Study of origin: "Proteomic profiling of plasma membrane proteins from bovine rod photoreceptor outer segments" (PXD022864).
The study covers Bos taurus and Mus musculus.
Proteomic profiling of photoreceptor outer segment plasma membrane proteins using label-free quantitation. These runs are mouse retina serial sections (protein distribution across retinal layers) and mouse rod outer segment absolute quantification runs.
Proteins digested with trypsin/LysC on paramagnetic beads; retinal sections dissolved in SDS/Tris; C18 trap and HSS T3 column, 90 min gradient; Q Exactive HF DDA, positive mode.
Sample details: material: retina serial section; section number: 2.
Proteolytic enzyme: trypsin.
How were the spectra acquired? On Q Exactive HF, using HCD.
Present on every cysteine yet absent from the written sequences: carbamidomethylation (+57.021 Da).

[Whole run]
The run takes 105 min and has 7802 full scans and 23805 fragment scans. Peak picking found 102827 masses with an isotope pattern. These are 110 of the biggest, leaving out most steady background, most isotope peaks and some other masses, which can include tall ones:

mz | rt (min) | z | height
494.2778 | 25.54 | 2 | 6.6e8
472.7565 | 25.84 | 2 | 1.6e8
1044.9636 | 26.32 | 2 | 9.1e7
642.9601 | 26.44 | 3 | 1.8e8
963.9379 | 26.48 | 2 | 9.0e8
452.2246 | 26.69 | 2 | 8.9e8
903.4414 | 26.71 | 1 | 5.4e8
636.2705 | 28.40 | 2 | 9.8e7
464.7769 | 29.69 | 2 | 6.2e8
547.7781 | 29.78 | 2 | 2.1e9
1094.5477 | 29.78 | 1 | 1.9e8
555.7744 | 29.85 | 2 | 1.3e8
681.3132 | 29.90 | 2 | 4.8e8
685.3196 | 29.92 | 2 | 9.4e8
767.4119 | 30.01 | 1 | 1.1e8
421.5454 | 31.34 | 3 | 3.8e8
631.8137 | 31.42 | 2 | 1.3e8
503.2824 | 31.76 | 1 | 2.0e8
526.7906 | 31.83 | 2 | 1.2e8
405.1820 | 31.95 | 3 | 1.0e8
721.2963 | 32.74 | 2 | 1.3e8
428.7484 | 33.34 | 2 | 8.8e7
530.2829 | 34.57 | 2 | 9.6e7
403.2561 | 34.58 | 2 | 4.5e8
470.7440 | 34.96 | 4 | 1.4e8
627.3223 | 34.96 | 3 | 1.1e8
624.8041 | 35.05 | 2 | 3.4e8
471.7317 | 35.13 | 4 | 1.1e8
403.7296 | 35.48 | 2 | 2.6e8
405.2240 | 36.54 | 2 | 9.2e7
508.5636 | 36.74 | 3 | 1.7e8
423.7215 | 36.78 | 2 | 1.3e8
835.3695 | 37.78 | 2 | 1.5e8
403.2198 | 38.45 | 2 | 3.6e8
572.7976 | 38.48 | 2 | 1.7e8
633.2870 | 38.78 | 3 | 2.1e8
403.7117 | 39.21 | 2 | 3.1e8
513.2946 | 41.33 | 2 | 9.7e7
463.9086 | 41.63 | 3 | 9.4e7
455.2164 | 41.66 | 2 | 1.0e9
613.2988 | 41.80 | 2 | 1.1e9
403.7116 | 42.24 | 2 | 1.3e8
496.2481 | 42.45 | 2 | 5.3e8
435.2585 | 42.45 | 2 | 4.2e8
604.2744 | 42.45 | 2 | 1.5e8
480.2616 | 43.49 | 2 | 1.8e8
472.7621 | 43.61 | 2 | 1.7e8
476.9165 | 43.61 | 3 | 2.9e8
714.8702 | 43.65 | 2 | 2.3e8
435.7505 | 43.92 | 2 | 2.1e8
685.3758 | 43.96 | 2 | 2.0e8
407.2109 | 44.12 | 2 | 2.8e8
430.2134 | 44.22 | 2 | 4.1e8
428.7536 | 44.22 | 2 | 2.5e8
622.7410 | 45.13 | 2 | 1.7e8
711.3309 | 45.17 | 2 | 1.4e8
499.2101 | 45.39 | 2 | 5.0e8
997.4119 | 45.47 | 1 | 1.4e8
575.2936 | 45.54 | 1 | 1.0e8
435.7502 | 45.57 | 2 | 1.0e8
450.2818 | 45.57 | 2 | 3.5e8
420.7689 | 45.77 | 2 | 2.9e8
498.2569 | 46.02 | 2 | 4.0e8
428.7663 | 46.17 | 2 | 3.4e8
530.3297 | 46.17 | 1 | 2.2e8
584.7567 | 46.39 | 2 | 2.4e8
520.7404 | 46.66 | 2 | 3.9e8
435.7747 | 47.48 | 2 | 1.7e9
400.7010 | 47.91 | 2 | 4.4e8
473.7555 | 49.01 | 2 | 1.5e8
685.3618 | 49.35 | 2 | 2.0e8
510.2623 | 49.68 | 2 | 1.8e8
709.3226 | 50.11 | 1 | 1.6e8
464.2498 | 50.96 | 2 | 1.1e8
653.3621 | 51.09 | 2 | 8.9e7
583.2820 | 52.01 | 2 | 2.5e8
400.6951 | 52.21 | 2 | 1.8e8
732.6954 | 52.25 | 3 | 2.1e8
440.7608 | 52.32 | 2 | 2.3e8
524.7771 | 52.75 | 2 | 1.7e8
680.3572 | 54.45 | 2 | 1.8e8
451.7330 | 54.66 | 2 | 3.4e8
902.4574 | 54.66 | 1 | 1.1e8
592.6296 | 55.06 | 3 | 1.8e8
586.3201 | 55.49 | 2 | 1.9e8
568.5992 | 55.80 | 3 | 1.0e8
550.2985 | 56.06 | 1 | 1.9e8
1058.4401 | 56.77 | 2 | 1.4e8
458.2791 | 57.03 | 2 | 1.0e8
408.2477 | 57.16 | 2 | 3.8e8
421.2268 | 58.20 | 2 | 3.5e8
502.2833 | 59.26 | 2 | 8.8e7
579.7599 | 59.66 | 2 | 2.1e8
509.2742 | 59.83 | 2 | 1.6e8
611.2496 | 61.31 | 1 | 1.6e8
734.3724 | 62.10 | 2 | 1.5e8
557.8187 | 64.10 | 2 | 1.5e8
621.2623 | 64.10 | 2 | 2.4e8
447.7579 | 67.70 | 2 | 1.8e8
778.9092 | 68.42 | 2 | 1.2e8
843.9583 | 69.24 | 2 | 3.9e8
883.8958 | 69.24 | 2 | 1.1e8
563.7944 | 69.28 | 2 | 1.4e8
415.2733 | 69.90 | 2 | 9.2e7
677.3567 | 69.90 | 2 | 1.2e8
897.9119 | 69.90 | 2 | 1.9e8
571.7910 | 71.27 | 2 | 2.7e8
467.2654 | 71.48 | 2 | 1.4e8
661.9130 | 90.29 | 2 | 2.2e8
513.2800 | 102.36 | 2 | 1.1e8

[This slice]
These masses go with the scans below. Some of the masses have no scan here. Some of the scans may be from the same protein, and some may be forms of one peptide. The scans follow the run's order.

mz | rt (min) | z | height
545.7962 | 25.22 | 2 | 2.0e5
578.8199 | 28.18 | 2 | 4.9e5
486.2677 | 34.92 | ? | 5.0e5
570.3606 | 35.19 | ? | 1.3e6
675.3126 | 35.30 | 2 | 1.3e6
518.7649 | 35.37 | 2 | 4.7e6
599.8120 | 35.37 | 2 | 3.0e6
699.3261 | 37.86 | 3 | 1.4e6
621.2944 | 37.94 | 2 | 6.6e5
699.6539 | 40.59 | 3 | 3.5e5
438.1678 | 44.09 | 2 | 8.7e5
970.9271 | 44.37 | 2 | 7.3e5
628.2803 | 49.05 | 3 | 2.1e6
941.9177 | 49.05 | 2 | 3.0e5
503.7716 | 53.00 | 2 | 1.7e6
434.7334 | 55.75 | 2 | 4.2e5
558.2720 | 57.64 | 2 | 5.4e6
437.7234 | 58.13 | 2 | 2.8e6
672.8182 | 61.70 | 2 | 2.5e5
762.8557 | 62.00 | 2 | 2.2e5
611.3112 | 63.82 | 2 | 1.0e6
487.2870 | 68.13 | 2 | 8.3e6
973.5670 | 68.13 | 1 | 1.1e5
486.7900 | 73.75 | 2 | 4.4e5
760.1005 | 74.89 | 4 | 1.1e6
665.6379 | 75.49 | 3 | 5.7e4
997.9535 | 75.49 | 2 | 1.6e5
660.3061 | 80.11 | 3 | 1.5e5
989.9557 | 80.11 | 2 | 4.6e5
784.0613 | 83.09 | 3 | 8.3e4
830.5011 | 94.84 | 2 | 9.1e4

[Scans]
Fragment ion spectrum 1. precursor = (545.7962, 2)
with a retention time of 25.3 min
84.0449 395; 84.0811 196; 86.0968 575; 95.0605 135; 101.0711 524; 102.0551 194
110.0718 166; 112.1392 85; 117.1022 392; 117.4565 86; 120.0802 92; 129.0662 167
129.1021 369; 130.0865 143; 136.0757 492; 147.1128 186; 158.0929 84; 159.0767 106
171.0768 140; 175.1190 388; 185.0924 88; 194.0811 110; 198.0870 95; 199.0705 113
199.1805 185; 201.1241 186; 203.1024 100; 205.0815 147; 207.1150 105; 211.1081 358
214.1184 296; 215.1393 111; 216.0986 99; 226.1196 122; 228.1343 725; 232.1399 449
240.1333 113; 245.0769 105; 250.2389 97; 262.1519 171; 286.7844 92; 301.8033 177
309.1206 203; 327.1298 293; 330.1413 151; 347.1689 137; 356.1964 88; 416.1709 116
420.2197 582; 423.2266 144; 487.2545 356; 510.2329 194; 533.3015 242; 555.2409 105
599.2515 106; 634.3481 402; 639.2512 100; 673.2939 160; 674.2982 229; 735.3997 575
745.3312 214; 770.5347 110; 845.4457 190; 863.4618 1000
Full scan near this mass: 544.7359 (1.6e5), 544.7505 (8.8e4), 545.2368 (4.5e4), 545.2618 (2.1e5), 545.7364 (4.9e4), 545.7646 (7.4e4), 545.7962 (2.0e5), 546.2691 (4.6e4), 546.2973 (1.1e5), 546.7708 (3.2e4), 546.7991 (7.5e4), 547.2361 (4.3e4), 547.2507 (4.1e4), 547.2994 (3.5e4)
Ions assigned:
m/z 84.0449: Q-NH3 immonium
m/z 86.0968: L/I immonium
m/z 101.0711: Q immonium
m/z 158.0929: y1-NH3
m/z 159.0767: internal-SA
m/z 175.1190: y1
m/z 185.0924: internal-TT-H2O
m/z 201.1241: internal-IS
m/z 203.1024: internal-TT
m/z 211.1081: b2-NH3
m/z 215.1393: internal-TI
m/z 228.1343: b2
m/z 262.1519: y2
m/z 356.1964: b3
m/z 420.2197: y4
m/z 423.2266: y8-H2O^2
m/z 487.2545: y9-H2O^2
m/z 533.3015: y5
m/z 634.3481: y6
m/z 735.3997: y7
m/z 845.4457: y8-H2O
m/z 863.4618: y8
Candidates, best first:
1. VQQTTISASR, 99%

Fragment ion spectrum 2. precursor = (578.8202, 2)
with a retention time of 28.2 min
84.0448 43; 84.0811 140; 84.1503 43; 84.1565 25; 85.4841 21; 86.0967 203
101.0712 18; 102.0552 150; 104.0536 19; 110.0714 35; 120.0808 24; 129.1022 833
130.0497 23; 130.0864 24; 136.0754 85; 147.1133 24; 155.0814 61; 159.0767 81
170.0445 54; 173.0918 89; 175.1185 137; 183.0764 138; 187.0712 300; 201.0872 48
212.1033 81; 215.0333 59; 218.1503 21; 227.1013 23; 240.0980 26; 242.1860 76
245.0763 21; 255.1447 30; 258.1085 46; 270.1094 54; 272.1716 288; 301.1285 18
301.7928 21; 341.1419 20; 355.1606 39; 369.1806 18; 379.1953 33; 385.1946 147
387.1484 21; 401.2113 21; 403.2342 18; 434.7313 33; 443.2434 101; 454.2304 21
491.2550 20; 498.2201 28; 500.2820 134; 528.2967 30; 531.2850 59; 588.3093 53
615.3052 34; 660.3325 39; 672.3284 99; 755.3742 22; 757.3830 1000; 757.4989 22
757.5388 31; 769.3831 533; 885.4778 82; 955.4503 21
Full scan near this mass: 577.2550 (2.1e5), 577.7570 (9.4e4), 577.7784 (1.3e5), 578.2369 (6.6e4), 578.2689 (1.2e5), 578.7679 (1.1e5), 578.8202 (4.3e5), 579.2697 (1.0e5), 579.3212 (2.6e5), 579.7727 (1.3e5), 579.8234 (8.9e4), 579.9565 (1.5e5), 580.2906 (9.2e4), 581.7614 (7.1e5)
Ions assigned: nothing assigned
Candidates, best first: no confident match
Several fragments fit a peptide of similar m/z: EAGEPGDVEPR, charge 2, m/z 578.27; its peaks: y1 175.1185, b2 201.0872, b3 258.1085, y2 272.1716, b4 387.1484, y3 401.2113, y4 500.2820, y5 615.3052, y6 672.3284, y7 769.3831, y9 955.4503

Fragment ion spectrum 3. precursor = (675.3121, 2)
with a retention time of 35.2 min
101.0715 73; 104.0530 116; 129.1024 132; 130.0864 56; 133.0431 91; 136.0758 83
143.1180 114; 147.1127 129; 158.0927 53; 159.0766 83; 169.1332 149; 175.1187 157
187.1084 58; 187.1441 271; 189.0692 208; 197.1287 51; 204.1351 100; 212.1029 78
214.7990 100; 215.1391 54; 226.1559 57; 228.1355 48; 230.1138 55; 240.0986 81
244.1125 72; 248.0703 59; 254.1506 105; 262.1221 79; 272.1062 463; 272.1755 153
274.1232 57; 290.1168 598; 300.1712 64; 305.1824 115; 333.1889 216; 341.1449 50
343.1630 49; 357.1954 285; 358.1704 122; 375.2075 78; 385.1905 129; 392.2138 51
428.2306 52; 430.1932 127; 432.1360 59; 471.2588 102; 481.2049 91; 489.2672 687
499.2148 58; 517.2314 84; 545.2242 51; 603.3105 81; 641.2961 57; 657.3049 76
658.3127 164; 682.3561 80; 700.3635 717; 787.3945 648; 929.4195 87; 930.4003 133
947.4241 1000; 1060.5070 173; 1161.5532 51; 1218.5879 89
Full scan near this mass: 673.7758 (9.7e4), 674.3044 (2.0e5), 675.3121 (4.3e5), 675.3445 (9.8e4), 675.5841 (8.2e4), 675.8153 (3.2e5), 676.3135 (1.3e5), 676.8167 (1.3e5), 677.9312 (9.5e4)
Ions assigned:
m/z 104.0530: M immonium
m/z 129.1024: y1-H2O
m/z 130.0864: y1-NH3
m/z 133.0431: C(cam) immonium
m/z 147.1127: y1
m/z 159.0766: internal-GT
m/z 187.1441: internal-TI-CO
m/z 189.0692: b2
m/z 197.1287: internal-TI-H2O
m/z 212.1029: internal-PN
m/z 215.1391: internal-TI
m/z 248.0703: internal-CS
m/z 262.1221: a3
m/z 272.1062: b3-H2O
m/z 274.1232: internal-IC
m/z 290.1168: b3
m/z 305.1824: y3
m/z 343.1630: internal-PSGT
m/z 385.1905: b4-H2O
m/z 392.2138: y4
m/z 471.2588: y5-H2O
m/z 489.2672: y5
m/z 545.2242: b5-H2O
m/z 603.3105: y6
m/z 682.3561: y7-H2O
m/z 700.3635: y7
m/z 787.3945: y8
m/z 929.4195: y9-H2O
m/z 930.4003: y9-NH3
m/z 947.4241: y9
m/z 1060.5070: y10
m/z 1161.5532: y11
m/z 1218.5879: y12
Candidates, best first:
1. MGTICSPNPSGTK, 99%

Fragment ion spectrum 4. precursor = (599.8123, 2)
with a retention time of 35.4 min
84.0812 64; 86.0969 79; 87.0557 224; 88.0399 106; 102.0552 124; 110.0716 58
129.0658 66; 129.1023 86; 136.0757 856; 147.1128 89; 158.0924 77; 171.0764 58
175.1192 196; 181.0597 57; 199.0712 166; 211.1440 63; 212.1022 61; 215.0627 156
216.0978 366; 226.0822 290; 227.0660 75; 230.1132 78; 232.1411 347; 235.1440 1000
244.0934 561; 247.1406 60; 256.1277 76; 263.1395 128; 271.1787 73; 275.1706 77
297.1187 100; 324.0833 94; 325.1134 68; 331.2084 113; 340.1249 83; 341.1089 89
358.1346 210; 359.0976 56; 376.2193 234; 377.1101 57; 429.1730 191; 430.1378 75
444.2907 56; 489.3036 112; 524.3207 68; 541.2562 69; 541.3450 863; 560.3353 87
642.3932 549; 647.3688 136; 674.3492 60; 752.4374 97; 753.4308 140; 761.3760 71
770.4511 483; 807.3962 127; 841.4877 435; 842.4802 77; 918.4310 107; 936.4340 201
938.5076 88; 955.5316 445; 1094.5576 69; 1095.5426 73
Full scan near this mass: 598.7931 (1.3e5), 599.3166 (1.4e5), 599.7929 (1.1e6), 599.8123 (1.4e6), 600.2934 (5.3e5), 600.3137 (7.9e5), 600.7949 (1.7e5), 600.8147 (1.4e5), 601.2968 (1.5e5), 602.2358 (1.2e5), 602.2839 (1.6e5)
Ions assigned:
m/z 86.0969: L/I immonium
m/z 87.0557: a1
m/z 102.0552: E immonium
m/z 158.0924: y1-NH3
m/z 175.1192: y1
m/z 211.1440: internal-PL
m/z 212.1022: internal-QT-H2O
m/z 216.0978: a2
m/z 226.0822: b2-H2O
m/z 227.0660: b2-NH3
m/z 230.1132: internal-QT
m/z 232.1411: y2
m/z 244.0934: b2
m/z 271.1787: y5^2
m/z 331.2084: y3
m/z 340.1249: b3-H2O
m/z 341.1089: b3-NH3
m/z 358.1346: b3
m/z 429.1730: b4
m/z 444.2907: y4
m/z 524.3207: y5-NH3
m/z 541.3450: y5
m/z 642.3932: y6
m/z 752.4374: y7-H2O
m/z 753.4308: y7-NH3
m/z 770.4511: y7
m/z 841.4877: y8
m/z 938.5076: y9-NH3
m/z 955.5316: y9
Candidates, best first:
1. NENAQTPLVGR, 99%

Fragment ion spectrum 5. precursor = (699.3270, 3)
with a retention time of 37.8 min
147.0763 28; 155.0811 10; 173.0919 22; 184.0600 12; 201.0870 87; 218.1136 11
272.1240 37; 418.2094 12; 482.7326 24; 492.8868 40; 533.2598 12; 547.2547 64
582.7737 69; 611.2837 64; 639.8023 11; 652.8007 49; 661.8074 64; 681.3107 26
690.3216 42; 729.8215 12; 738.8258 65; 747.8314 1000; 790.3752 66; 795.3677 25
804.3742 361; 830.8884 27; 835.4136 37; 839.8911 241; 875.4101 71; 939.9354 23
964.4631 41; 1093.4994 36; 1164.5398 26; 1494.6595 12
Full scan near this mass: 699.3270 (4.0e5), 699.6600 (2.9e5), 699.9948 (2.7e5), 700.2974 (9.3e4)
Ions assigned:
m/z 147.0763: y2
m/z 173.0919: internal-EA-CO
m/z 201.0870: internal-EA
m/z 218.1136: y3
m/z 272.1240: internal-AAE
m/z 418.2094: b7^2
m/z 482.7326: b8^2
m/z 547.2547: b9^2
m/z 582.7737: b10^2
m/z 611.2837: b11^2
m/z 652.8007: b12-H2O^2
m/z 661.8074: b12^2
m/z 681.3107: b13-H2O^2
m/z 690.3216: b13^2
m/z 738.8258: b14-H2O^2
m/z 747.8314: b14^2
m/z 795.3677: b15-H2O^2
m/z 804.3742: b15^2
m/z 830.8884: b16-H2O^2
m/z 835.4136: b7
m/z 839.8911: b16^2
m/z 875.4101: y10
m/z 939.9354: b18^2
m/z 964.4631: b8
m/z 1093.4994: b9
m/z 1164.5398: b10
m/z 1494.6595: b14
Candidates, best first:
1. RLQNGEHEEAGTGDLAAEAAG, 99%

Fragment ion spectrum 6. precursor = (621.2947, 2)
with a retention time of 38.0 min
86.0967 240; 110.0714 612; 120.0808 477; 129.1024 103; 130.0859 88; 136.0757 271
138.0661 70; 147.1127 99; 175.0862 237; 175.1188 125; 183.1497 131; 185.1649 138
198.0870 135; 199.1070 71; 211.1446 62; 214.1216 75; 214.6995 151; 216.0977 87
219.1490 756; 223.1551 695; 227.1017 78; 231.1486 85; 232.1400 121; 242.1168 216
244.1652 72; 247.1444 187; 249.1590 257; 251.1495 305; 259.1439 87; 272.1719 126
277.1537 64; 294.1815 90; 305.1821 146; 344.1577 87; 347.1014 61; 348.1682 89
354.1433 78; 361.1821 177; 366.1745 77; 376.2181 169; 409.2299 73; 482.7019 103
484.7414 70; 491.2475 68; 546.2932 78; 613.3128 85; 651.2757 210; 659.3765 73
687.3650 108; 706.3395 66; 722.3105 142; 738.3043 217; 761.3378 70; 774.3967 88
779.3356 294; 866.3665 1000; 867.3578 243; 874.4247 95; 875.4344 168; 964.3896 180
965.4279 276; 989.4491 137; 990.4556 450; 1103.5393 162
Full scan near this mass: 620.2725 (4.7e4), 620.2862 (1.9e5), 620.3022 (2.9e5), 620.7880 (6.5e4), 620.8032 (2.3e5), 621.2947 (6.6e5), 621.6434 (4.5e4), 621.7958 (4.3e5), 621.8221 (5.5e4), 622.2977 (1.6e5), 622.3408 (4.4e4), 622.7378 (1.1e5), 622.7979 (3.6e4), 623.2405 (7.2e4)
Ions assigned: nothing assigned
Candidates, best first: unassigned
Several fragments fit a peptide of similar m/z: HIDLVEGDEGR, charge 2, m/z 620.30; its peaks: y1 175.1188, y2 232.1400, b2 251.1495, y3 361.1821, b3 366.1745, y7 761.3378, y8 874.4247, y9 989.4491

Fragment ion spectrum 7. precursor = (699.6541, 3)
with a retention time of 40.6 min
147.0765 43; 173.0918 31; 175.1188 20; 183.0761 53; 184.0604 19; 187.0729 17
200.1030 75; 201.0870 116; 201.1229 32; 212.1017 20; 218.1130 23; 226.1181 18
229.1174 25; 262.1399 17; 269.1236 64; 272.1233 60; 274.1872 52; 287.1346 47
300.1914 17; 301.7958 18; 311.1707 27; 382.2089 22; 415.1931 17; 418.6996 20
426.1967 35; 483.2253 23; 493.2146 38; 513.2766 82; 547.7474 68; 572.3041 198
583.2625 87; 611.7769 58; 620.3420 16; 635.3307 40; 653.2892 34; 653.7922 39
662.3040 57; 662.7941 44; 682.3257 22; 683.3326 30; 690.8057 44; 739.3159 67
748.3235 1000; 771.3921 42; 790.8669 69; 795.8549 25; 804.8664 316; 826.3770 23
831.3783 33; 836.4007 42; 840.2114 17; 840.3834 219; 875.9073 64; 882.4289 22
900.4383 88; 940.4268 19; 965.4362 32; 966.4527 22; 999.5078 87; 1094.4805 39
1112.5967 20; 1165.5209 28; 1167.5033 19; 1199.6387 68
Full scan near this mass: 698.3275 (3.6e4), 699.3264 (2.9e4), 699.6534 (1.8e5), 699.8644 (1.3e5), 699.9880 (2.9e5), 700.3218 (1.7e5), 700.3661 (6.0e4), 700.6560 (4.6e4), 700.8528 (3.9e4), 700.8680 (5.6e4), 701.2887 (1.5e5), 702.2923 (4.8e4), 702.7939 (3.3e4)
Compared with scan 5, the neutral mass is about 0.98 Da heavier. Recurring here: that scan's y2 and y3. Shifted by that mass, divided by the ion's charge: that scan's b7 to 836.4007, b7^2 to 418.6996, b8 to 965.4362, b8^2 to 483.2253, b9 to 1094.4805.
Ions assigned:
m/z 147.0765: y2
m/z 173.0918: internal-EA-CO
m/z 183.0761: internal-EA-H2O
m/z 187.0729: internal-GE
m/z 200.1030: y3-H2O
m/z 201.0870: internal-EA
m/z 201.1229: internal-DL-CO
m/z 218.1130: y3
m/z 229.1174: internal-DL
m/z 272.1233: internal-AAE
m/z 287.1346: internal-AGTG
m/z 418.6996: b7^2
m/z 483.2253: b8^2
m/z 513.2766: b4
m/z 547.7474: b9^2
m/z 583.2625: b10^2
m/z 611.7769: b11^2
m/z 653.2892: b12-H2O^2
m/z 653.7922: b12-NH3^2
m/z 662.3040: b12^2
m/z 690.8057: b13^2
m/z 739.3159: b14-H2O^2
m/z 748.3235: b14^2
m/z 795.8549: b15-H2O^2
m/z 804.8664: b15^2
m/z 831.3783: b16-H2O^2
m/z 836.4007: b7
m/z 840.3834: b16^2
m/z 875.9073: b17^2
m/z 940.4268: b18^2
m/z 965.4362: b8
m/z 1094.4805: b9
m/z 1165.5209: b10
Candidates, best first:
1. RLQN[+0.9840]GEHEEAGTGDLAAEAAG, 85%
2. RLQ[+0.9840]NGEHEEAGTGDLAAEAAG, 10%

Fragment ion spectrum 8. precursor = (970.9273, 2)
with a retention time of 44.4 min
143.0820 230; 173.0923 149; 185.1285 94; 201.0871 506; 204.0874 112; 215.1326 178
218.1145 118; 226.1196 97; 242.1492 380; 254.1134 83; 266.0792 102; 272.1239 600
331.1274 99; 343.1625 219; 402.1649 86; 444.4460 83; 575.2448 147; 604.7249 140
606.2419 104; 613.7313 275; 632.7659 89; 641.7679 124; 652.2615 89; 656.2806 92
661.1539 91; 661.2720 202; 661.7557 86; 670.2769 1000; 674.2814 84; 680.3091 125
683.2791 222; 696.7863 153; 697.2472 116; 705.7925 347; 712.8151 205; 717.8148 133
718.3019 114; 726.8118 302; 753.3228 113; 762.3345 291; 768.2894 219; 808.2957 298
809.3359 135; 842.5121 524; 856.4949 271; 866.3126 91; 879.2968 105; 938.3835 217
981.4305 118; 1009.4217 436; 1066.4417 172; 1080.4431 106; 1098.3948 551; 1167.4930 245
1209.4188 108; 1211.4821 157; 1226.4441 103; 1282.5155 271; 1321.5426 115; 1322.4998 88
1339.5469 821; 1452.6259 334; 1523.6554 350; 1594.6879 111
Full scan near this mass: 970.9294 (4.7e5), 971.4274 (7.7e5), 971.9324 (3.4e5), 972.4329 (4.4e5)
Compared with scan 7, this peptide measures about 156.10 Da lighter. The peaks in common include scan 7's y3. Shifted by that mass, divided by the ion's charge: scan 7's b7 to 680.3091 (b6 here), b8 to 809.3359 (b7 here), b9 to 938.3835 (b8 here), b10 to 1009.4217 (b9 here), b14^2 to 670.2769 (b13^2 here).
Ions assigned:
m/z 143.0820: internal-AA
m/z 173.0923: internal-EA-CO
m/z 185.1285: internal-LA
m/z 201.0871: internal-EA
m/z 218.1145: y3
m/z 242.1492: b2
m/z 254.1134: internal-AAE-H2O
m/z 272.1239: internal-AAE
m/z 331.1274: internal-GTGD
m/z 343.1625: internal-AAEA
m/z 575.2448: b11-H2O^2
m/z 661.2720: b13-H2O^2
m/z 661.7557: b13-NH3^2
m/z 670.2769: b13^2
m/z 680.3091: b6
m/z 717.8148: b14-H2O^2
m/z 718.3019: b14-NH3^2
m/z 726.8118: b14^2
m/z 753.3228: b15-H2O^2
m/z 762.3345: b15^2
m/z 809.3359: b7
m/z 938.3835: b8
m/z 981.4305: a9
m/z 1009.4217: b9
m/z 1066.4417: b10
m/z 1167.4930: b11
m/z 1321.5426: b13-H2O
m/z 1322.4998: b13-NH3
m/z 1339.5469: b13
m/z 1452.6259: b14
m/z 1523.6554: b15
m/z 1594.6879: b16
Candidates, best first:
1. LQN[+0.9840]GEHEEAGTGDLAAEAAG, 90%

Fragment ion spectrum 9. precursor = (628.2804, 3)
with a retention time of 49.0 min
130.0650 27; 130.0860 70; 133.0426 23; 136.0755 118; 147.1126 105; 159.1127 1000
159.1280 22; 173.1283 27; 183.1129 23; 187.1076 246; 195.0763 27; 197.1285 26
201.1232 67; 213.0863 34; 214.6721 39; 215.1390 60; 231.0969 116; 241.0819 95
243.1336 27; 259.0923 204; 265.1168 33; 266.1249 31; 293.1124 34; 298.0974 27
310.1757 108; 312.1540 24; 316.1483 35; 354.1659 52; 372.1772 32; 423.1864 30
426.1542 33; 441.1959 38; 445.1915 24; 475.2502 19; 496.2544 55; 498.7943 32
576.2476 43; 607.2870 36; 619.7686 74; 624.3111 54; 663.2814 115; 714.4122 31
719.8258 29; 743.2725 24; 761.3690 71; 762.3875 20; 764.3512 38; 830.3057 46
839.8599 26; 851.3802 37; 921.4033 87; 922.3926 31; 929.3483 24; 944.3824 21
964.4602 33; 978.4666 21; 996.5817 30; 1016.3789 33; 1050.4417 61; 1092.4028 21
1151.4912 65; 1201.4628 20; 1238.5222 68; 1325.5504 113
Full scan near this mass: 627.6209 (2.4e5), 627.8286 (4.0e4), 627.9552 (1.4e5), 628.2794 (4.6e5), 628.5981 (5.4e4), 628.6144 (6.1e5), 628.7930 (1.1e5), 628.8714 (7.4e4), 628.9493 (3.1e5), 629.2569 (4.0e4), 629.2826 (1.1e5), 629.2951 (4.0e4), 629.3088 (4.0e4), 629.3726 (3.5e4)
Ions assigned:
m/z 130.0860: y1-NH3
m/z 133.0426: C(cam) immonium
m/z 136.0755: Y immonium
m/z 147.1126: y1
m/z 159.1127: a2
m/z 173.1283: internal-LS-CO
m/z 183.1129: internal-LS-H2O
m/z 187.1076: b2
m/z 201.1232: internal-LS
m/z 213.0863: internal-TE-H2O
m/z 215.1390: internal-EL-CO
m/z 231.0969: internal-TE
m/z 241.0819: internal-EE-H2O
m/z 243.1336: internal-EL
m/z 259.0923: internal-EE
m/z 266.1249: internal-HQ
m/z 298.0974: internal-CH
m/z 310.1757: y2
m/z 316.1483: b3
m/z 354.1659: internal-EEL-H2O
m/z 372.1772: internal-EEL
m/z 426.1542: internal-CHQ
m/z 445.1915: b4
m/z 496.2544: y3
m/z 576.2476: y8^2
m/z 607.2870: y4-NH3
m/z 619.7686: y9^2
m/z 624.3111: y4
m/z 663.2814: y10^2
m/z 719.8258: y11^2
m/z 761.3690: y5
m/z 839.8599: y13-H2O^2
m/z 921.4033: y6
m/z 1050.4417: y7
m/z 1151.4912: y8
m/z 1238.5222: y9
m/z 1325.5504: y10
Candidates, best first:
1. SVEELSSTECHQWYK, 99%

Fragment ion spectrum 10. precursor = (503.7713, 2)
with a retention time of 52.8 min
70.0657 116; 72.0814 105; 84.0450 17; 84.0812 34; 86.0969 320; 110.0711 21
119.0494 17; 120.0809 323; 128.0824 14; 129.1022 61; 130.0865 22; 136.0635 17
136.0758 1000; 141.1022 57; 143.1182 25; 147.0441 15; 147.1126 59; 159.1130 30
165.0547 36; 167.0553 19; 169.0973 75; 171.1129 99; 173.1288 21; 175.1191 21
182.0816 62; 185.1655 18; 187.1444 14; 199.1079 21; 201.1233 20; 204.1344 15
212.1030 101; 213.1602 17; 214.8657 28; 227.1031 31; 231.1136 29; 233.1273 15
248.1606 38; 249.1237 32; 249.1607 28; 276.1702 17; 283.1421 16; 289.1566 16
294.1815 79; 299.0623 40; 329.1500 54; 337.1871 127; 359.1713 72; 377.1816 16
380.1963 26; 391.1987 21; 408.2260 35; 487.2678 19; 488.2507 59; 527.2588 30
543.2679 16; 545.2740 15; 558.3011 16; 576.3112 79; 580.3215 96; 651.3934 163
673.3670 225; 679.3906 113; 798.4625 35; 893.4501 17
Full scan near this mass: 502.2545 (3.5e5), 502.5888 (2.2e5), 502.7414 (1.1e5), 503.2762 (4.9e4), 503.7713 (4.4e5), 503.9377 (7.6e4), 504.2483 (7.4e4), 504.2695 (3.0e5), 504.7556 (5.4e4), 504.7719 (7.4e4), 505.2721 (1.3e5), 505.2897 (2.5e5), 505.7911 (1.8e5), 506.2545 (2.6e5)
Ions assigned:
m/z 70.0657: P immonium
m/z 84.0812: K-NH3 immonium
m/z 86.0969: L/I immonium
m/z 120.0809: F immonium
m/z 129.1022: y1-H2O
m/z 130.0865: y1-NH3
m/z 136.0758: Y immonium
m/z 141.1022: internal-PA-CO
m/z 143.1182: a2
m/z 147.1126: y1
m/z 169.0973: internal-PA
m/z 171.1129: b2
m/z 212.1030: internal-PN
m/z 276.1702: y2-H2O
m/z 283.1421: internal-APN
m/z 294.1815: y2
m/z 337.1871: y6^2
m/z 359.1713: internal-PNF
m/z 391.1987: y3-NH3
m/z 408.2260: y3
m/z 487.2678: y4-H2O
m/z 488.2507: y4-NH3
m/z 527.2588: internal-PAPNF
m/z 576.3112: y5
m/z 673.3670: y6
m/z 893.4501: y8
Candidates, best first:
1. IGYPAPNFK, 99%

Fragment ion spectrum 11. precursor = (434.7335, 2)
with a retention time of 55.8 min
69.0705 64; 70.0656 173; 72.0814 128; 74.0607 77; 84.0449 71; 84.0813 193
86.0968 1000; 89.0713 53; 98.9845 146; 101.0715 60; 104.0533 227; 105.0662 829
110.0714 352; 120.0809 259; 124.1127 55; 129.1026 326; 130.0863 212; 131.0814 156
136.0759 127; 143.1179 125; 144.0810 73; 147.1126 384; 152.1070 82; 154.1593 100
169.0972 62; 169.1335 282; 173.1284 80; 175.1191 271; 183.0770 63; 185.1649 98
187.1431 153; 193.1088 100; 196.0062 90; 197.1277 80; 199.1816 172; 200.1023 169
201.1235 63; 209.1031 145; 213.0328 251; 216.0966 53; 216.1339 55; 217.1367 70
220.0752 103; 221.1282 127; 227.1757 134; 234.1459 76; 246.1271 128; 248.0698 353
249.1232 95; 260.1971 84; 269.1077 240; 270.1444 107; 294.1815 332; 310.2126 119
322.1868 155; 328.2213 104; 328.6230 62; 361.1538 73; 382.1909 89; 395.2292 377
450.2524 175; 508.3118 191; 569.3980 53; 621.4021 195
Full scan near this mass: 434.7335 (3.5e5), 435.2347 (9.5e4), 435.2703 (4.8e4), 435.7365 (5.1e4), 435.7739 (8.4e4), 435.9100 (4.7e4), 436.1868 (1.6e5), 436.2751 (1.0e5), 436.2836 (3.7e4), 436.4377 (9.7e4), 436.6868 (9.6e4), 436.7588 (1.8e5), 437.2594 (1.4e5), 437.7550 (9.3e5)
Ions assigned:
m/z 74.0607: T immonium
m/z 84.0813: K-NH3 immonium
m/z 86.0968: L/I immonium
m/z 120.0809: F immonium
m/z 129.1026: y1-H2O
m/z 130.0863: y1-NH3
m/z 147.1126: y1
m/z 220.0752: a2
m/z 248.0698: b2
m/z 294.1815: y2
m/z 310.2126: internal-LIT-H2O
m/z 328.2213: internal-LIT
m/z 361.1538: b3
m/z 395.2292: y3
m/z 508.3118: y4
m/z 621.4021: y5
Candidates, best first:
1. SCLITFK, 98%

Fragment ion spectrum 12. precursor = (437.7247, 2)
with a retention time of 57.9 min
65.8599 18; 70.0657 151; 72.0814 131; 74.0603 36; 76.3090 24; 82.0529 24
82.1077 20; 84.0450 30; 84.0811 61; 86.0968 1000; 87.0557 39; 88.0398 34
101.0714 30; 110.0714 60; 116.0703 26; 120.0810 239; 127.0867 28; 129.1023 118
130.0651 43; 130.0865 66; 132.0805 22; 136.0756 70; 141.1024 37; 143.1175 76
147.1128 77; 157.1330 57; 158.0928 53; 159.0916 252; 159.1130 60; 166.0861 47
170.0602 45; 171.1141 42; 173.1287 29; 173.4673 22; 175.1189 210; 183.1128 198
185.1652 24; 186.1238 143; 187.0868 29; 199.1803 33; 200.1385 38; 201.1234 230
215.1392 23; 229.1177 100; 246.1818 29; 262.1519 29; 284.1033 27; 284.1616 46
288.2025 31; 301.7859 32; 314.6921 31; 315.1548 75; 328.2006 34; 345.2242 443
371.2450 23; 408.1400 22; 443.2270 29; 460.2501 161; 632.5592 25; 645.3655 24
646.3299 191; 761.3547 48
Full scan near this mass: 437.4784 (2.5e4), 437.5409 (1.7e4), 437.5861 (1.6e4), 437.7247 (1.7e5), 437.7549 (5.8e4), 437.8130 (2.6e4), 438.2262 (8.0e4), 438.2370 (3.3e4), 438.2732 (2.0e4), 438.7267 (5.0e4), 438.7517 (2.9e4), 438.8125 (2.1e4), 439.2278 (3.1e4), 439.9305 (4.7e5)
Ions assigned:
m/z 86.0968: L/I immonium
m/z 88.0398: D immonium
m/z 143.1175: internal-GI-CO
m/z 158.0928: y1-NH3
m/z 159.0916: W immonium
m/z 171.1141: internal-GI
m/z 175.1189: y1
m/z 201.1234: a2
m/z 229.1177: b2
m/z 288.2025: y2
m/z 315.1548: y5-NH3^2
m/z 328.2006: y3-NH3
m/z 345.2242: y3
m/z 443.2270: y4-NH3
m/z 460.2501: y4
m/z 646.3299: y5
m/z 761.3547: y6
Candidates, best first:
1. LDWDGIR, 99%

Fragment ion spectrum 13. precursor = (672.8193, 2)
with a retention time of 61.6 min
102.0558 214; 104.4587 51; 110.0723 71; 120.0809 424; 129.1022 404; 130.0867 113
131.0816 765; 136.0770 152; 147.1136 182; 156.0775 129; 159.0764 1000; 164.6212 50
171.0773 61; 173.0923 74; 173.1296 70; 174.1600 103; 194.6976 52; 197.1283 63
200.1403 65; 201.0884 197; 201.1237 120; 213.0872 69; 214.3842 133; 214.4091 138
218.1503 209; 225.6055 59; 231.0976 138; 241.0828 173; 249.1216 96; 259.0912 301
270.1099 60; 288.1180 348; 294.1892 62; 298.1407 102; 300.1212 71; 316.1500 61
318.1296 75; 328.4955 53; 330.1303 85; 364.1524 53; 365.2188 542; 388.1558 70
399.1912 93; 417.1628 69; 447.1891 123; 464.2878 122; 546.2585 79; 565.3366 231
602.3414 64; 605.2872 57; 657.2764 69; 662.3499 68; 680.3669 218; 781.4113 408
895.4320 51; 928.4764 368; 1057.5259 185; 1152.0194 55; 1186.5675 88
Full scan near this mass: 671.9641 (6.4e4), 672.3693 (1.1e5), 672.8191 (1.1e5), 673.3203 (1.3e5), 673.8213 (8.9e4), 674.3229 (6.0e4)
Ions assigned:
m/z 102.0558: E immonium
m/z 120.0809: F immonium
m/z 129.1022: y1-H2O
m/z 130.0867: y1-NH3
m/z 131.0816: a2
m/z 147.1136: y1
m/z 159.0764: b2
m/z 173.0923: internal-AE-CO
m/z 200.1403: y2-H2O
m/z 201.0884: internal-AE
m/z 201.1237: y2-NH3
m/z 218.1503: y2
m/z 231.0976: internal-EE-CO
m/z 241.0828: internal-EE-H2O
m/z 249.1216: internal-FT
m/z 259.0912: internal-EE
m/z 270.1099: b3-H2O
m/z 288.1180: b3
m/z 298.1407: internal-DTV-H2O
m/z 300.1212: internal-TDT-H2O
m/z 316.1500: internal-DTV
m/z 318.1296: internal-TDT
m/z 330.1303: internal-AEE
m/z 364.1524: internal-FTD
m/z 365.2188: y3
m/z 417.1628: b4
m/z 464.2878: y4
m/z 565.3366: y5
m/z 662.3499: y6-H2O
m/z 680.3669: y6
m/z 781.4113: y7
m/z 928.4764: y8
m/z 1057.5259: y9
m/z 1186.5675: y10
Candidates, best first:
1. SAEEFTDTVFAK, 99%

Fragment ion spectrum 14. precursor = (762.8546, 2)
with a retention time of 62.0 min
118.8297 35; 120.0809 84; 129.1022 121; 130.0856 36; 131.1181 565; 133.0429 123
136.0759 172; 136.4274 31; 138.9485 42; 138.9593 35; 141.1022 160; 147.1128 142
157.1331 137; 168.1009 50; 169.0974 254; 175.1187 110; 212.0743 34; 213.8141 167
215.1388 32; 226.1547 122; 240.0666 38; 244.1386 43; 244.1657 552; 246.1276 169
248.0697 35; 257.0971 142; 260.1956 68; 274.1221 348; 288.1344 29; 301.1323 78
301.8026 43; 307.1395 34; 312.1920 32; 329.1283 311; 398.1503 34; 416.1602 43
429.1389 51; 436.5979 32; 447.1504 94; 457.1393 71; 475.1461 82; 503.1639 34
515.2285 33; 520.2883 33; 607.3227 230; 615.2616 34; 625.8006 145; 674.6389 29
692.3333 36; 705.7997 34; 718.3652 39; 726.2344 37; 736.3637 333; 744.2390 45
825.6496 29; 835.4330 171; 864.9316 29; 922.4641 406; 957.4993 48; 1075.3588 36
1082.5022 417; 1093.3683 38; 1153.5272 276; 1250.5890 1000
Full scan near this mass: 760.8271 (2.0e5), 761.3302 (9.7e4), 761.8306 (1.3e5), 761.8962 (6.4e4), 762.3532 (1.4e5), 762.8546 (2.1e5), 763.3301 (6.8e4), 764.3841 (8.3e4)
Ions assigned:
m/z 133.0429: C(cam) immonium
m/z 141.1022: internal-PA-CO
m/z 169.0974: internal-PA
m/z 175.1187: y1
m/z 215.1388: internal-TL
m/z 246.1276: a2
m/z 248.0697: internal-CS
m/z 274.1221: b2
m/z 329.1283: internal-CPA
m/z 416.1602: internal-PACS
m/z 515.2285: internal-PACSV
m/z 520.2883: y4
m/z 607.3227: y5
m/z 625.8006: y11^2
m/z 718.3652: y6-H2O
m/z 736.3637: y6
m/z 835.4330: y7
m/z 922.4641: y8
m/z 1082.5022: y9
m/z 1153.5272: y10
m/z 1250.5890: y11
Candidates, best first:
1. LCPACSVESMTLR at M+1, 99%

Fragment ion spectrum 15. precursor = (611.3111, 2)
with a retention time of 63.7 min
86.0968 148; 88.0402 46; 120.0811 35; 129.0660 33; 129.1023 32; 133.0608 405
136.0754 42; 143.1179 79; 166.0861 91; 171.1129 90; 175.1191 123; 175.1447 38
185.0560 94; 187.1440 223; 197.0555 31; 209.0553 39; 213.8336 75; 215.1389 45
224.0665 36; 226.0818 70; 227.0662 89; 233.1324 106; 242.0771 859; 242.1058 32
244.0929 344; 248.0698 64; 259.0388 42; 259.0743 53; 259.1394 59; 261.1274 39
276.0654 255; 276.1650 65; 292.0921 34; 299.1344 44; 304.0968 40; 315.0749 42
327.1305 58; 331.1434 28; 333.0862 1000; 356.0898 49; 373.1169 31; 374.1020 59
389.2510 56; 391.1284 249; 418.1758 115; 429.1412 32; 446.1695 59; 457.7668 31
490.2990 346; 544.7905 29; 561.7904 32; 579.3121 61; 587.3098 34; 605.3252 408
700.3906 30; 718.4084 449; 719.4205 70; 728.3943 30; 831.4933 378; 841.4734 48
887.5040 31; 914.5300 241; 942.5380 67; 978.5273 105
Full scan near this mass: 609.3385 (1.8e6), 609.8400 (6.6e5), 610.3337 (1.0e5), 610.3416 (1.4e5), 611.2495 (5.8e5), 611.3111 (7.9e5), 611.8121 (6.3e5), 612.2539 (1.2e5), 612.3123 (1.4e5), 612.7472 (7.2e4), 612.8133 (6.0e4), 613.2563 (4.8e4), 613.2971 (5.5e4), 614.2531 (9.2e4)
Ions assigned:
m/z 86.0968: L/I immonium
m/z 88.0402: a1
m/z 175.1191: y1
m/z 226.0818: b2-H2O
m/z 227.0662: b2-NH3
m/z 244.0929: b2
m/z 259.1394: y2-NH3
m/z 276.1650: y2
m/z 327.1305: b3-CH4SO
m/z 373.1169: b3-H2O
m/z 374.1020: b3-NH3
m/z 389.2510: y3
m/z 391.1284: b3
m/z 490.2990: y4
m/z 544.7905: y9-H2O^2
m/z 579.3121: precursor-CH4SO^2
m/z 587.3098: y5-H2O
m/z 605.3252: y5
m/z 718.4084: y6
m/z 831.4933: y7
m/z 914.5300: y8-CH4SO
m/z 978.5273: y8
Candidates, best first:
1. DQM[+15.9949]LLDTLTR, 99%

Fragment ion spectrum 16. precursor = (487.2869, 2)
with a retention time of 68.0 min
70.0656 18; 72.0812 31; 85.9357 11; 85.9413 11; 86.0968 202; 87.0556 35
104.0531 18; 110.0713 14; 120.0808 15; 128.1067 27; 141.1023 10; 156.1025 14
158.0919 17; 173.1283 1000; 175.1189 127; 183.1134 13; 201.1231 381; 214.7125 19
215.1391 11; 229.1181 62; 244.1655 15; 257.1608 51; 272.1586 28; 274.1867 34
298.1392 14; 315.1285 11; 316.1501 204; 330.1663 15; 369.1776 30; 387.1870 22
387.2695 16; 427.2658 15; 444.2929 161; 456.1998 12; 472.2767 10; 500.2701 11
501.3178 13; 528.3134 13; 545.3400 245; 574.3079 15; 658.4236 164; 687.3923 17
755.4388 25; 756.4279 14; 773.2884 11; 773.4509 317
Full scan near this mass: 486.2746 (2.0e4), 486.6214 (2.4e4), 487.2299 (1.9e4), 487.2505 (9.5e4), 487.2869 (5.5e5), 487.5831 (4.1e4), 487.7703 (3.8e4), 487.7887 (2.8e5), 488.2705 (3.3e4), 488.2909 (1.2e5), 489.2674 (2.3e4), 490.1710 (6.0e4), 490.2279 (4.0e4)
Ions assigned:
m/z 72.0812: V immonium
m/z 86.0968: L/I immonium
m/z 158.0919: y1-NH3
m/z 173.1283: a2
m/z 175.1189: y1
m/z 183.1134: b2-H2O
m/z 201.1231: b2
m/z 215.1391: internal-LT
m/z 229.1181: internal-LD
m/z 257.1608: y2-NH3
m/z 272.1586: internal-LTG
m/z 274.1867: y2
m/z 298.1392: b3-H2O
m/z 316.1501: b3
m/z 330.1663: internal-DLT
m/z 387.1870: internal-DLTG
m/z 387.2695: y3
m/z 427.2658: y4-NH3
m/z 444.2929: y4
m/z 528.3134: y5-NH3
m/z 545.3400: y5
m/z 658.4236: y6
m/z 755.4388: y7-H2O
m/z 756.4279: y7-NH3
m/z 773.4509: y7
Candidates, best first:
1. SLDLTGIVR, 99%

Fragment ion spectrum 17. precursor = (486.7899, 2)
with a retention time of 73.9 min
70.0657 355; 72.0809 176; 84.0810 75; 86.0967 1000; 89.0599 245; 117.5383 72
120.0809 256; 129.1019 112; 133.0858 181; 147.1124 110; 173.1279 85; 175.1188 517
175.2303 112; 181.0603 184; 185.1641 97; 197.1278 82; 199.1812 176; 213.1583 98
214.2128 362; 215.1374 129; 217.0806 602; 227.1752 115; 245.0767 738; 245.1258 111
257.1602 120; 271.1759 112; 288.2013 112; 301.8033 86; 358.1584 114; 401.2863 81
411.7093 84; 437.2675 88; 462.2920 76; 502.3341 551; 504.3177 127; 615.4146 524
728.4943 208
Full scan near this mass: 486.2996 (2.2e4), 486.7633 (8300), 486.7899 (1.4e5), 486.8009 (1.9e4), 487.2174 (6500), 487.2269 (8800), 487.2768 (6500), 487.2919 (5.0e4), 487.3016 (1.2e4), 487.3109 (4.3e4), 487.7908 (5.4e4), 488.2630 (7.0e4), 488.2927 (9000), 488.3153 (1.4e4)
Ions assigned:
m/z 86.0967: L/I immonium
m/z 175.1188: y1
m/z 197.1278: internal-LT-H2O
m/z 199.1812: internal-LL-CO
m/z 215.1374: internal-LT
m/z 217.0806: a2
m/z 227.1752: internal-LL
m/z 245.0767: b2
m/z 271.1759: y2-NH3
m/z 288.2013: y2
m/z 358.1584: b3
m/z 401.2863: y3
m/z 502.3341: y4
m/z 615.4146: y5
m/z 728.4943: y6
Candidates, best first:
1. DELLTIIR, 99%

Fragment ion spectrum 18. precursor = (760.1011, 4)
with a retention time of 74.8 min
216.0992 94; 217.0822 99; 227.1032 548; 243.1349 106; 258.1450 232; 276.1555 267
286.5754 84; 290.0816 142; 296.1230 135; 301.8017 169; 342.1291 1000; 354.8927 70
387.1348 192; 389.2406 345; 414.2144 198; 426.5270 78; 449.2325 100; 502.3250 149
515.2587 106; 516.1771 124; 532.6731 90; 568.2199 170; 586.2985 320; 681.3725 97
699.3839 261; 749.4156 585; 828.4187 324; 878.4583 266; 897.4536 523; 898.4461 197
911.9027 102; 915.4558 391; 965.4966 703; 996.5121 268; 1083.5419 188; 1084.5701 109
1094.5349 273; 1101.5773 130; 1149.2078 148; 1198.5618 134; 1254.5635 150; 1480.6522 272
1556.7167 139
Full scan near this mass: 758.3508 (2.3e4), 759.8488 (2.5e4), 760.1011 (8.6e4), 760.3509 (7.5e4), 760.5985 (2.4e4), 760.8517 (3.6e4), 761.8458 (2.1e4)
Ions assigned:
m/z 258.1450: y2-H2O
m/z 276.1555: y2
m/z 342.1291: internal-PED
m/z 387.1348: internal-PEC
m/z 389.2406: y3
m/z 414.2144: b3
m/z 502.3250: y4
m/z 515.2587: b4
m/z 516.1771: internal-PECE
m/z 586.2985: b5
m/z 681.3725: b6-H2O
m/z 699.3839: b6
m/z 828.4187: b7
Candidates, best first:
1. YLHTALEGM[+15.9949]ANPEDPECESEGWLLEK at M+3, 70%
2. YLHTALEGMANPEDPECESEGW[+15.9949]LLEK at M+3, 10%
3. something unlisted, 20%

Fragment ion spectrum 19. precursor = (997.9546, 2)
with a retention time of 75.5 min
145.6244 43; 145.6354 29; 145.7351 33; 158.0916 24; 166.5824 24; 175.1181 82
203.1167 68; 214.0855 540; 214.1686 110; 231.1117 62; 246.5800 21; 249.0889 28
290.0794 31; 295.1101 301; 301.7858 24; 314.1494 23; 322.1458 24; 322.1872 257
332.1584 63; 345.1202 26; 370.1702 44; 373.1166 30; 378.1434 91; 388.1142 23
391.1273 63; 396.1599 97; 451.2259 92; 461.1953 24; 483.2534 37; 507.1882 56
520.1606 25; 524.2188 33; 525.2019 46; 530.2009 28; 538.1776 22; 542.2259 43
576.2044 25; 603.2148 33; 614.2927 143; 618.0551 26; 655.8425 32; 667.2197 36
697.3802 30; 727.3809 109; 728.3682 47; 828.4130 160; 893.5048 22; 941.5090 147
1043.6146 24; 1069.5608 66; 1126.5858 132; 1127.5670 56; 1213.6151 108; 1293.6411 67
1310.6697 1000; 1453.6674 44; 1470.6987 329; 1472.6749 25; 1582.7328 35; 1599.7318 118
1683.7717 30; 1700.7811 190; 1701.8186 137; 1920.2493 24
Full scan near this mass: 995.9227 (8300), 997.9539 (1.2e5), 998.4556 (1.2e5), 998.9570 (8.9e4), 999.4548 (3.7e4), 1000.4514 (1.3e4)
Ions assigned:
m/z 158.0916: y1-NH3
m/z 175.1181: y1
m/z 231.1117: b2-CH4SO
m/z 249.0889: internal-M[+15.9949]T
m/z 290.0794: internal-EC
m/z 295.1101: b2
m/z 322.1872: y2
m/z 332.1584: b3-CH4SO
m/z 345.1202: internal-CPS
m/z 370.1702: internal-PSGQ
m/z 373.1166: internal-TEC-H2O
m/z 378.1434: b3-H2O
m/z 391.1273: internal-TEC
m/z 396.1599: b3
m/z 451.2259: y3
m/z 483.2534: internal-PSGQL
m/z 507.1882: b4-H2O
m/z 525.2019: b4
m/z 614.2927: y4
m/z 655.8425: y11^2
m/z 667.2197: b5-H2O
m/z 727.3809: y5
m/z 828.4130: y6
m/z 941.5090: y7
m/z 1069.5608: y8
m/z 1126.5858: y9
m/z 1213.6151: y10
m/z 1293.6411: y11-NH3
m/z 1310.6697: y11
m/z 1453.6674: y12-NH3
m/z 1470.6987: y12
m/z 1582.7328: y13-NH3
m/z 1599.7318: y13
m/z 1683.7717: y14-NH3
m/z 1700.7811: y14
Candidates, best first:
1. FM[+15.9949]TECPSGQLTLYEFR, 99%

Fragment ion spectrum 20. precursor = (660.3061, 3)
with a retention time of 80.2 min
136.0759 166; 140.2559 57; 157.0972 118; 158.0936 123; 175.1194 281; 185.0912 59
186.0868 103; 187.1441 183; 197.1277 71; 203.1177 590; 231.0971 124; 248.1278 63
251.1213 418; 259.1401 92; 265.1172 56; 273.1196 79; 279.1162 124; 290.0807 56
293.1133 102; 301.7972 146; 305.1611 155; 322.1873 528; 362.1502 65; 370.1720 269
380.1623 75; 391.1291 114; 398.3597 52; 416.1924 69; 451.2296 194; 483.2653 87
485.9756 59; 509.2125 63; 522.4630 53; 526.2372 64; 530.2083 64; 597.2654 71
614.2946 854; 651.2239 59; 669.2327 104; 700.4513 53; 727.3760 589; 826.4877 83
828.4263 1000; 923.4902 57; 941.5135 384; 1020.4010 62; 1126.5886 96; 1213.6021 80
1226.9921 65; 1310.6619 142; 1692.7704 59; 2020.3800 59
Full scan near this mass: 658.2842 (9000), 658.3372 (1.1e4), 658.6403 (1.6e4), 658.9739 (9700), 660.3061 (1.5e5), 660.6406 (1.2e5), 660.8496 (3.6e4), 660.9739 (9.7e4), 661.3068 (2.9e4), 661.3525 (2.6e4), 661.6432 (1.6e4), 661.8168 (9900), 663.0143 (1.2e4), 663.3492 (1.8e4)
Against scan 19, the neutral mass is about 16.00 Da lighter. Shared peaks include that scan's y3, y4, y5, y6, y7, y9, y10 and y11. Moved by the same mass: that scan's b2 to 279.1162, b3 to 380.1623, b4 to 509.2125.
Ions assigned:
m/z 136.0759: Y immonium
m/z 157.0972: internal-PS-CO
m/z 158.0936: y1-NH3
m/z 175.1194: y1
m/z 185.0912: internal-PS
m/z 186.0868: internal-GQ
m/z 231.0971: internal-TE
m/z 251.1213: a2
m/z 265.1172: internal-YE-CO
m/z 273.1196: internal-SGQ
m/z 279.1162: b2
m/z 290.0807: internal-EC
m/z 293.1133: internal-YE
m/z 305.1611: y2-NH3
m/z 322.1873: y2
m/z 362.1502: b3-H2O
m/z 370.1720: internal-PSGQ
m/z 380.1623: b3
m/z 391.1291: internal-TEC
m/z 451.2296: y3
m/z 509.2125: b4
m/z 597.2654: y4-NH3
m/z 614.2946: y4
m/z 651.2239: b5-H2O
m/z 669.2327: b5
m/z 727.3760: y5
m/z 828.4263: y6
m/z 923.4902: y7-H2O
m/z 941.5135: y7
m/z 1020.4010: b9-H2O
m/z 1126.5886: y9
m/z 1213.6021: y10
m/z 1310.6619: y11
Candidates, best first:
1. FMTECPSGQLTLYEFR, 99%

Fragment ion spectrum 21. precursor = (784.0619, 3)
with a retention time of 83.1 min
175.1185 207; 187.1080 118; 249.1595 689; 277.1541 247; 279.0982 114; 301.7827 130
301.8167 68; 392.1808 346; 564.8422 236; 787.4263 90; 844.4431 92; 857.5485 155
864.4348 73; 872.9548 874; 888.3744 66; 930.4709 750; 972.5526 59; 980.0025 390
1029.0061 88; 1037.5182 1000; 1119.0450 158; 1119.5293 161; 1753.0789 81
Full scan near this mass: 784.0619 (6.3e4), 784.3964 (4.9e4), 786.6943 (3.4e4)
Ions assigned:
m/z 175.1185: y1
m/z 249.1595: a2
m/z 277.1541: b2
m/z 279.0982: internal-YD
m/z 392.1808: b3
m/z 564.8422: y9^2
m/z 787.4263: y13^2
m/z 844.4431: y14^2
m/z 857.5485: y7
m/z 864.4348: y15-NH3^2
m/z 872.9548: y15^2
m/z 930.4709: y16^2
m/z 980.0025: y17^2
m/z 1029.0061: y18-NH3^2
m/z 1037.5182: y18^2
m/z 1119.0450: y19^2
Candidates, best first:
1. LYDVDGNGCIDRDELLTIIR, 99%

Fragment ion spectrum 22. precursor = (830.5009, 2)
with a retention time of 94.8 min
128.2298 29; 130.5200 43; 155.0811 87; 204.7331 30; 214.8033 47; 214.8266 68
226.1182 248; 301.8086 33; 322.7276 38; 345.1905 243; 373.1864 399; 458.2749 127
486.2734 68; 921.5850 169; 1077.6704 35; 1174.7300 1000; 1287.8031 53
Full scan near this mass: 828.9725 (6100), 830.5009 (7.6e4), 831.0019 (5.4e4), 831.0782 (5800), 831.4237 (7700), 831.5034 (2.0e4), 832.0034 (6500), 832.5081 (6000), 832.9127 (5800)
Ions assigned:
m/z 155.0811: b2
m/z 226.1182: b3
m/z 345.1905: a4
m/z 373.1864: b4
m/z 458.2749: a5
m/z 486.2734: b5
m/z 921.5850: y8
m/z 1077.6704: y10
m/z 1174.7300: y11
m/z 1287.8031: y12
Candidates, best first:
1. PGAFIPGVPVQPVLLR, 90%

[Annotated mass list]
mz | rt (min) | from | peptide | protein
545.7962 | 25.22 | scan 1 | VQQTTISASR | Lpcat2
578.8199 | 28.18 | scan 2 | not assigned | -
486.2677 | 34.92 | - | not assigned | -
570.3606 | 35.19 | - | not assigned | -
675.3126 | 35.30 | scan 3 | MGTICSPNPSGTK | Plcxd2
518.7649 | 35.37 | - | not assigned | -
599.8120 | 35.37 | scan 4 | NENAQTPLVGR | Lpcat2
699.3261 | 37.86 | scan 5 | RLQNGEHEEAGTGDLAAEAAG | Guca1a
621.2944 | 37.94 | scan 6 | not assigned | -
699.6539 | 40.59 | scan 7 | RLQN[+0.9840]GEHEEAGTGDLAAEAAG (site uncertain) | Guca1a
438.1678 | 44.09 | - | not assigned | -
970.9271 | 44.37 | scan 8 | LQN[+0.9840]GEHEEAGTGDLAAEAAG | Guca1a
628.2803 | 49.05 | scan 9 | SVEELSSTECHQWYK | Guca1a
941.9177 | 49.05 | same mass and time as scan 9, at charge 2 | SVEELSSTECHQWYK | Guca1a
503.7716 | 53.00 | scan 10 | IGYPAPNFK | Prdx1
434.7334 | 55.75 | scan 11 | SCLITFK | Lpcat2
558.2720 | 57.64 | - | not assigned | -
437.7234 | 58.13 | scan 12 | LDWDGIR | Lpcat2
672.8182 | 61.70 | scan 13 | SAEEFTDTVFAK | Guca1a
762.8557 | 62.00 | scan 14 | LCPACSVESMTLR at M+1 | Plcxd2
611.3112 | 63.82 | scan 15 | DQM[+15.9949]LLDTLTR | Guca1a
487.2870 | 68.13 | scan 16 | SLDLTGIVR | Guca1a
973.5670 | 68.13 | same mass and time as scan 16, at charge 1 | SLDLTGIVR | Guca1a
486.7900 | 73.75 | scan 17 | DELLTIIR | Guca1a
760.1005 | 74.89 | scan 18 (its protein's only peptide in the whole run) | YLHTALEGM[+15.9949]ANPEDPECESEGWLLEK at M+3 (uncertain) | PRPH2, if the peptide is right (rests on one peptide)
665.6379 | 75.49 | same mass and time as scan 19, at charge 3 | FM[+15.9949]TECPSGQLTLYEFR | Guca1a
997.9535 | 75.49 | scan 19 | FM[+15.9949]TECPSGQLTLYEFR | Guca1a
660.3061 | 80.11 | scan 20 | FMTECPSGQLTLYEFR | Guca1a
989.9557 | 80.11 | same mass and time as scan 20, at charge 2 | FMTECPSGQLTLYEFR | Guca1a
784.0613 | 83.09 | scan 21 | LYDVDGNGCIDRDELLTIIR | Guca1a
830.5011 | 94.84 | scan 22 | PGAFIPGVPVQPVLLR | Lpcat2

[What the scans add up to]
- Scans 1, 4, 11, 12 and 22: 5 peptides of Lysophosphatidylcholine acyltransferase 2 (Lpcat2, Q8BYI6). These scans cover residues 45-54, 167-177, 227-249 and 355-361 of its 544 residues.
- Scans 3 and 14: 2 peptides of PI-PLC X domain-containing protein 2 (Plcxd2, B2RXA1). These scans cover residues 13-25 and 188-200 of its 340 residues.
- Scans 5, 7, 8, 9, 13, 15, 16, 17, 19, 20 and 21: 9 peptides of Guanylyl cyclase-activating protein 1 (Guca1a, P43081). These scans cover residues 9-23, 25-40, 98-117, 131-142 and 163-202 of its 202 residues.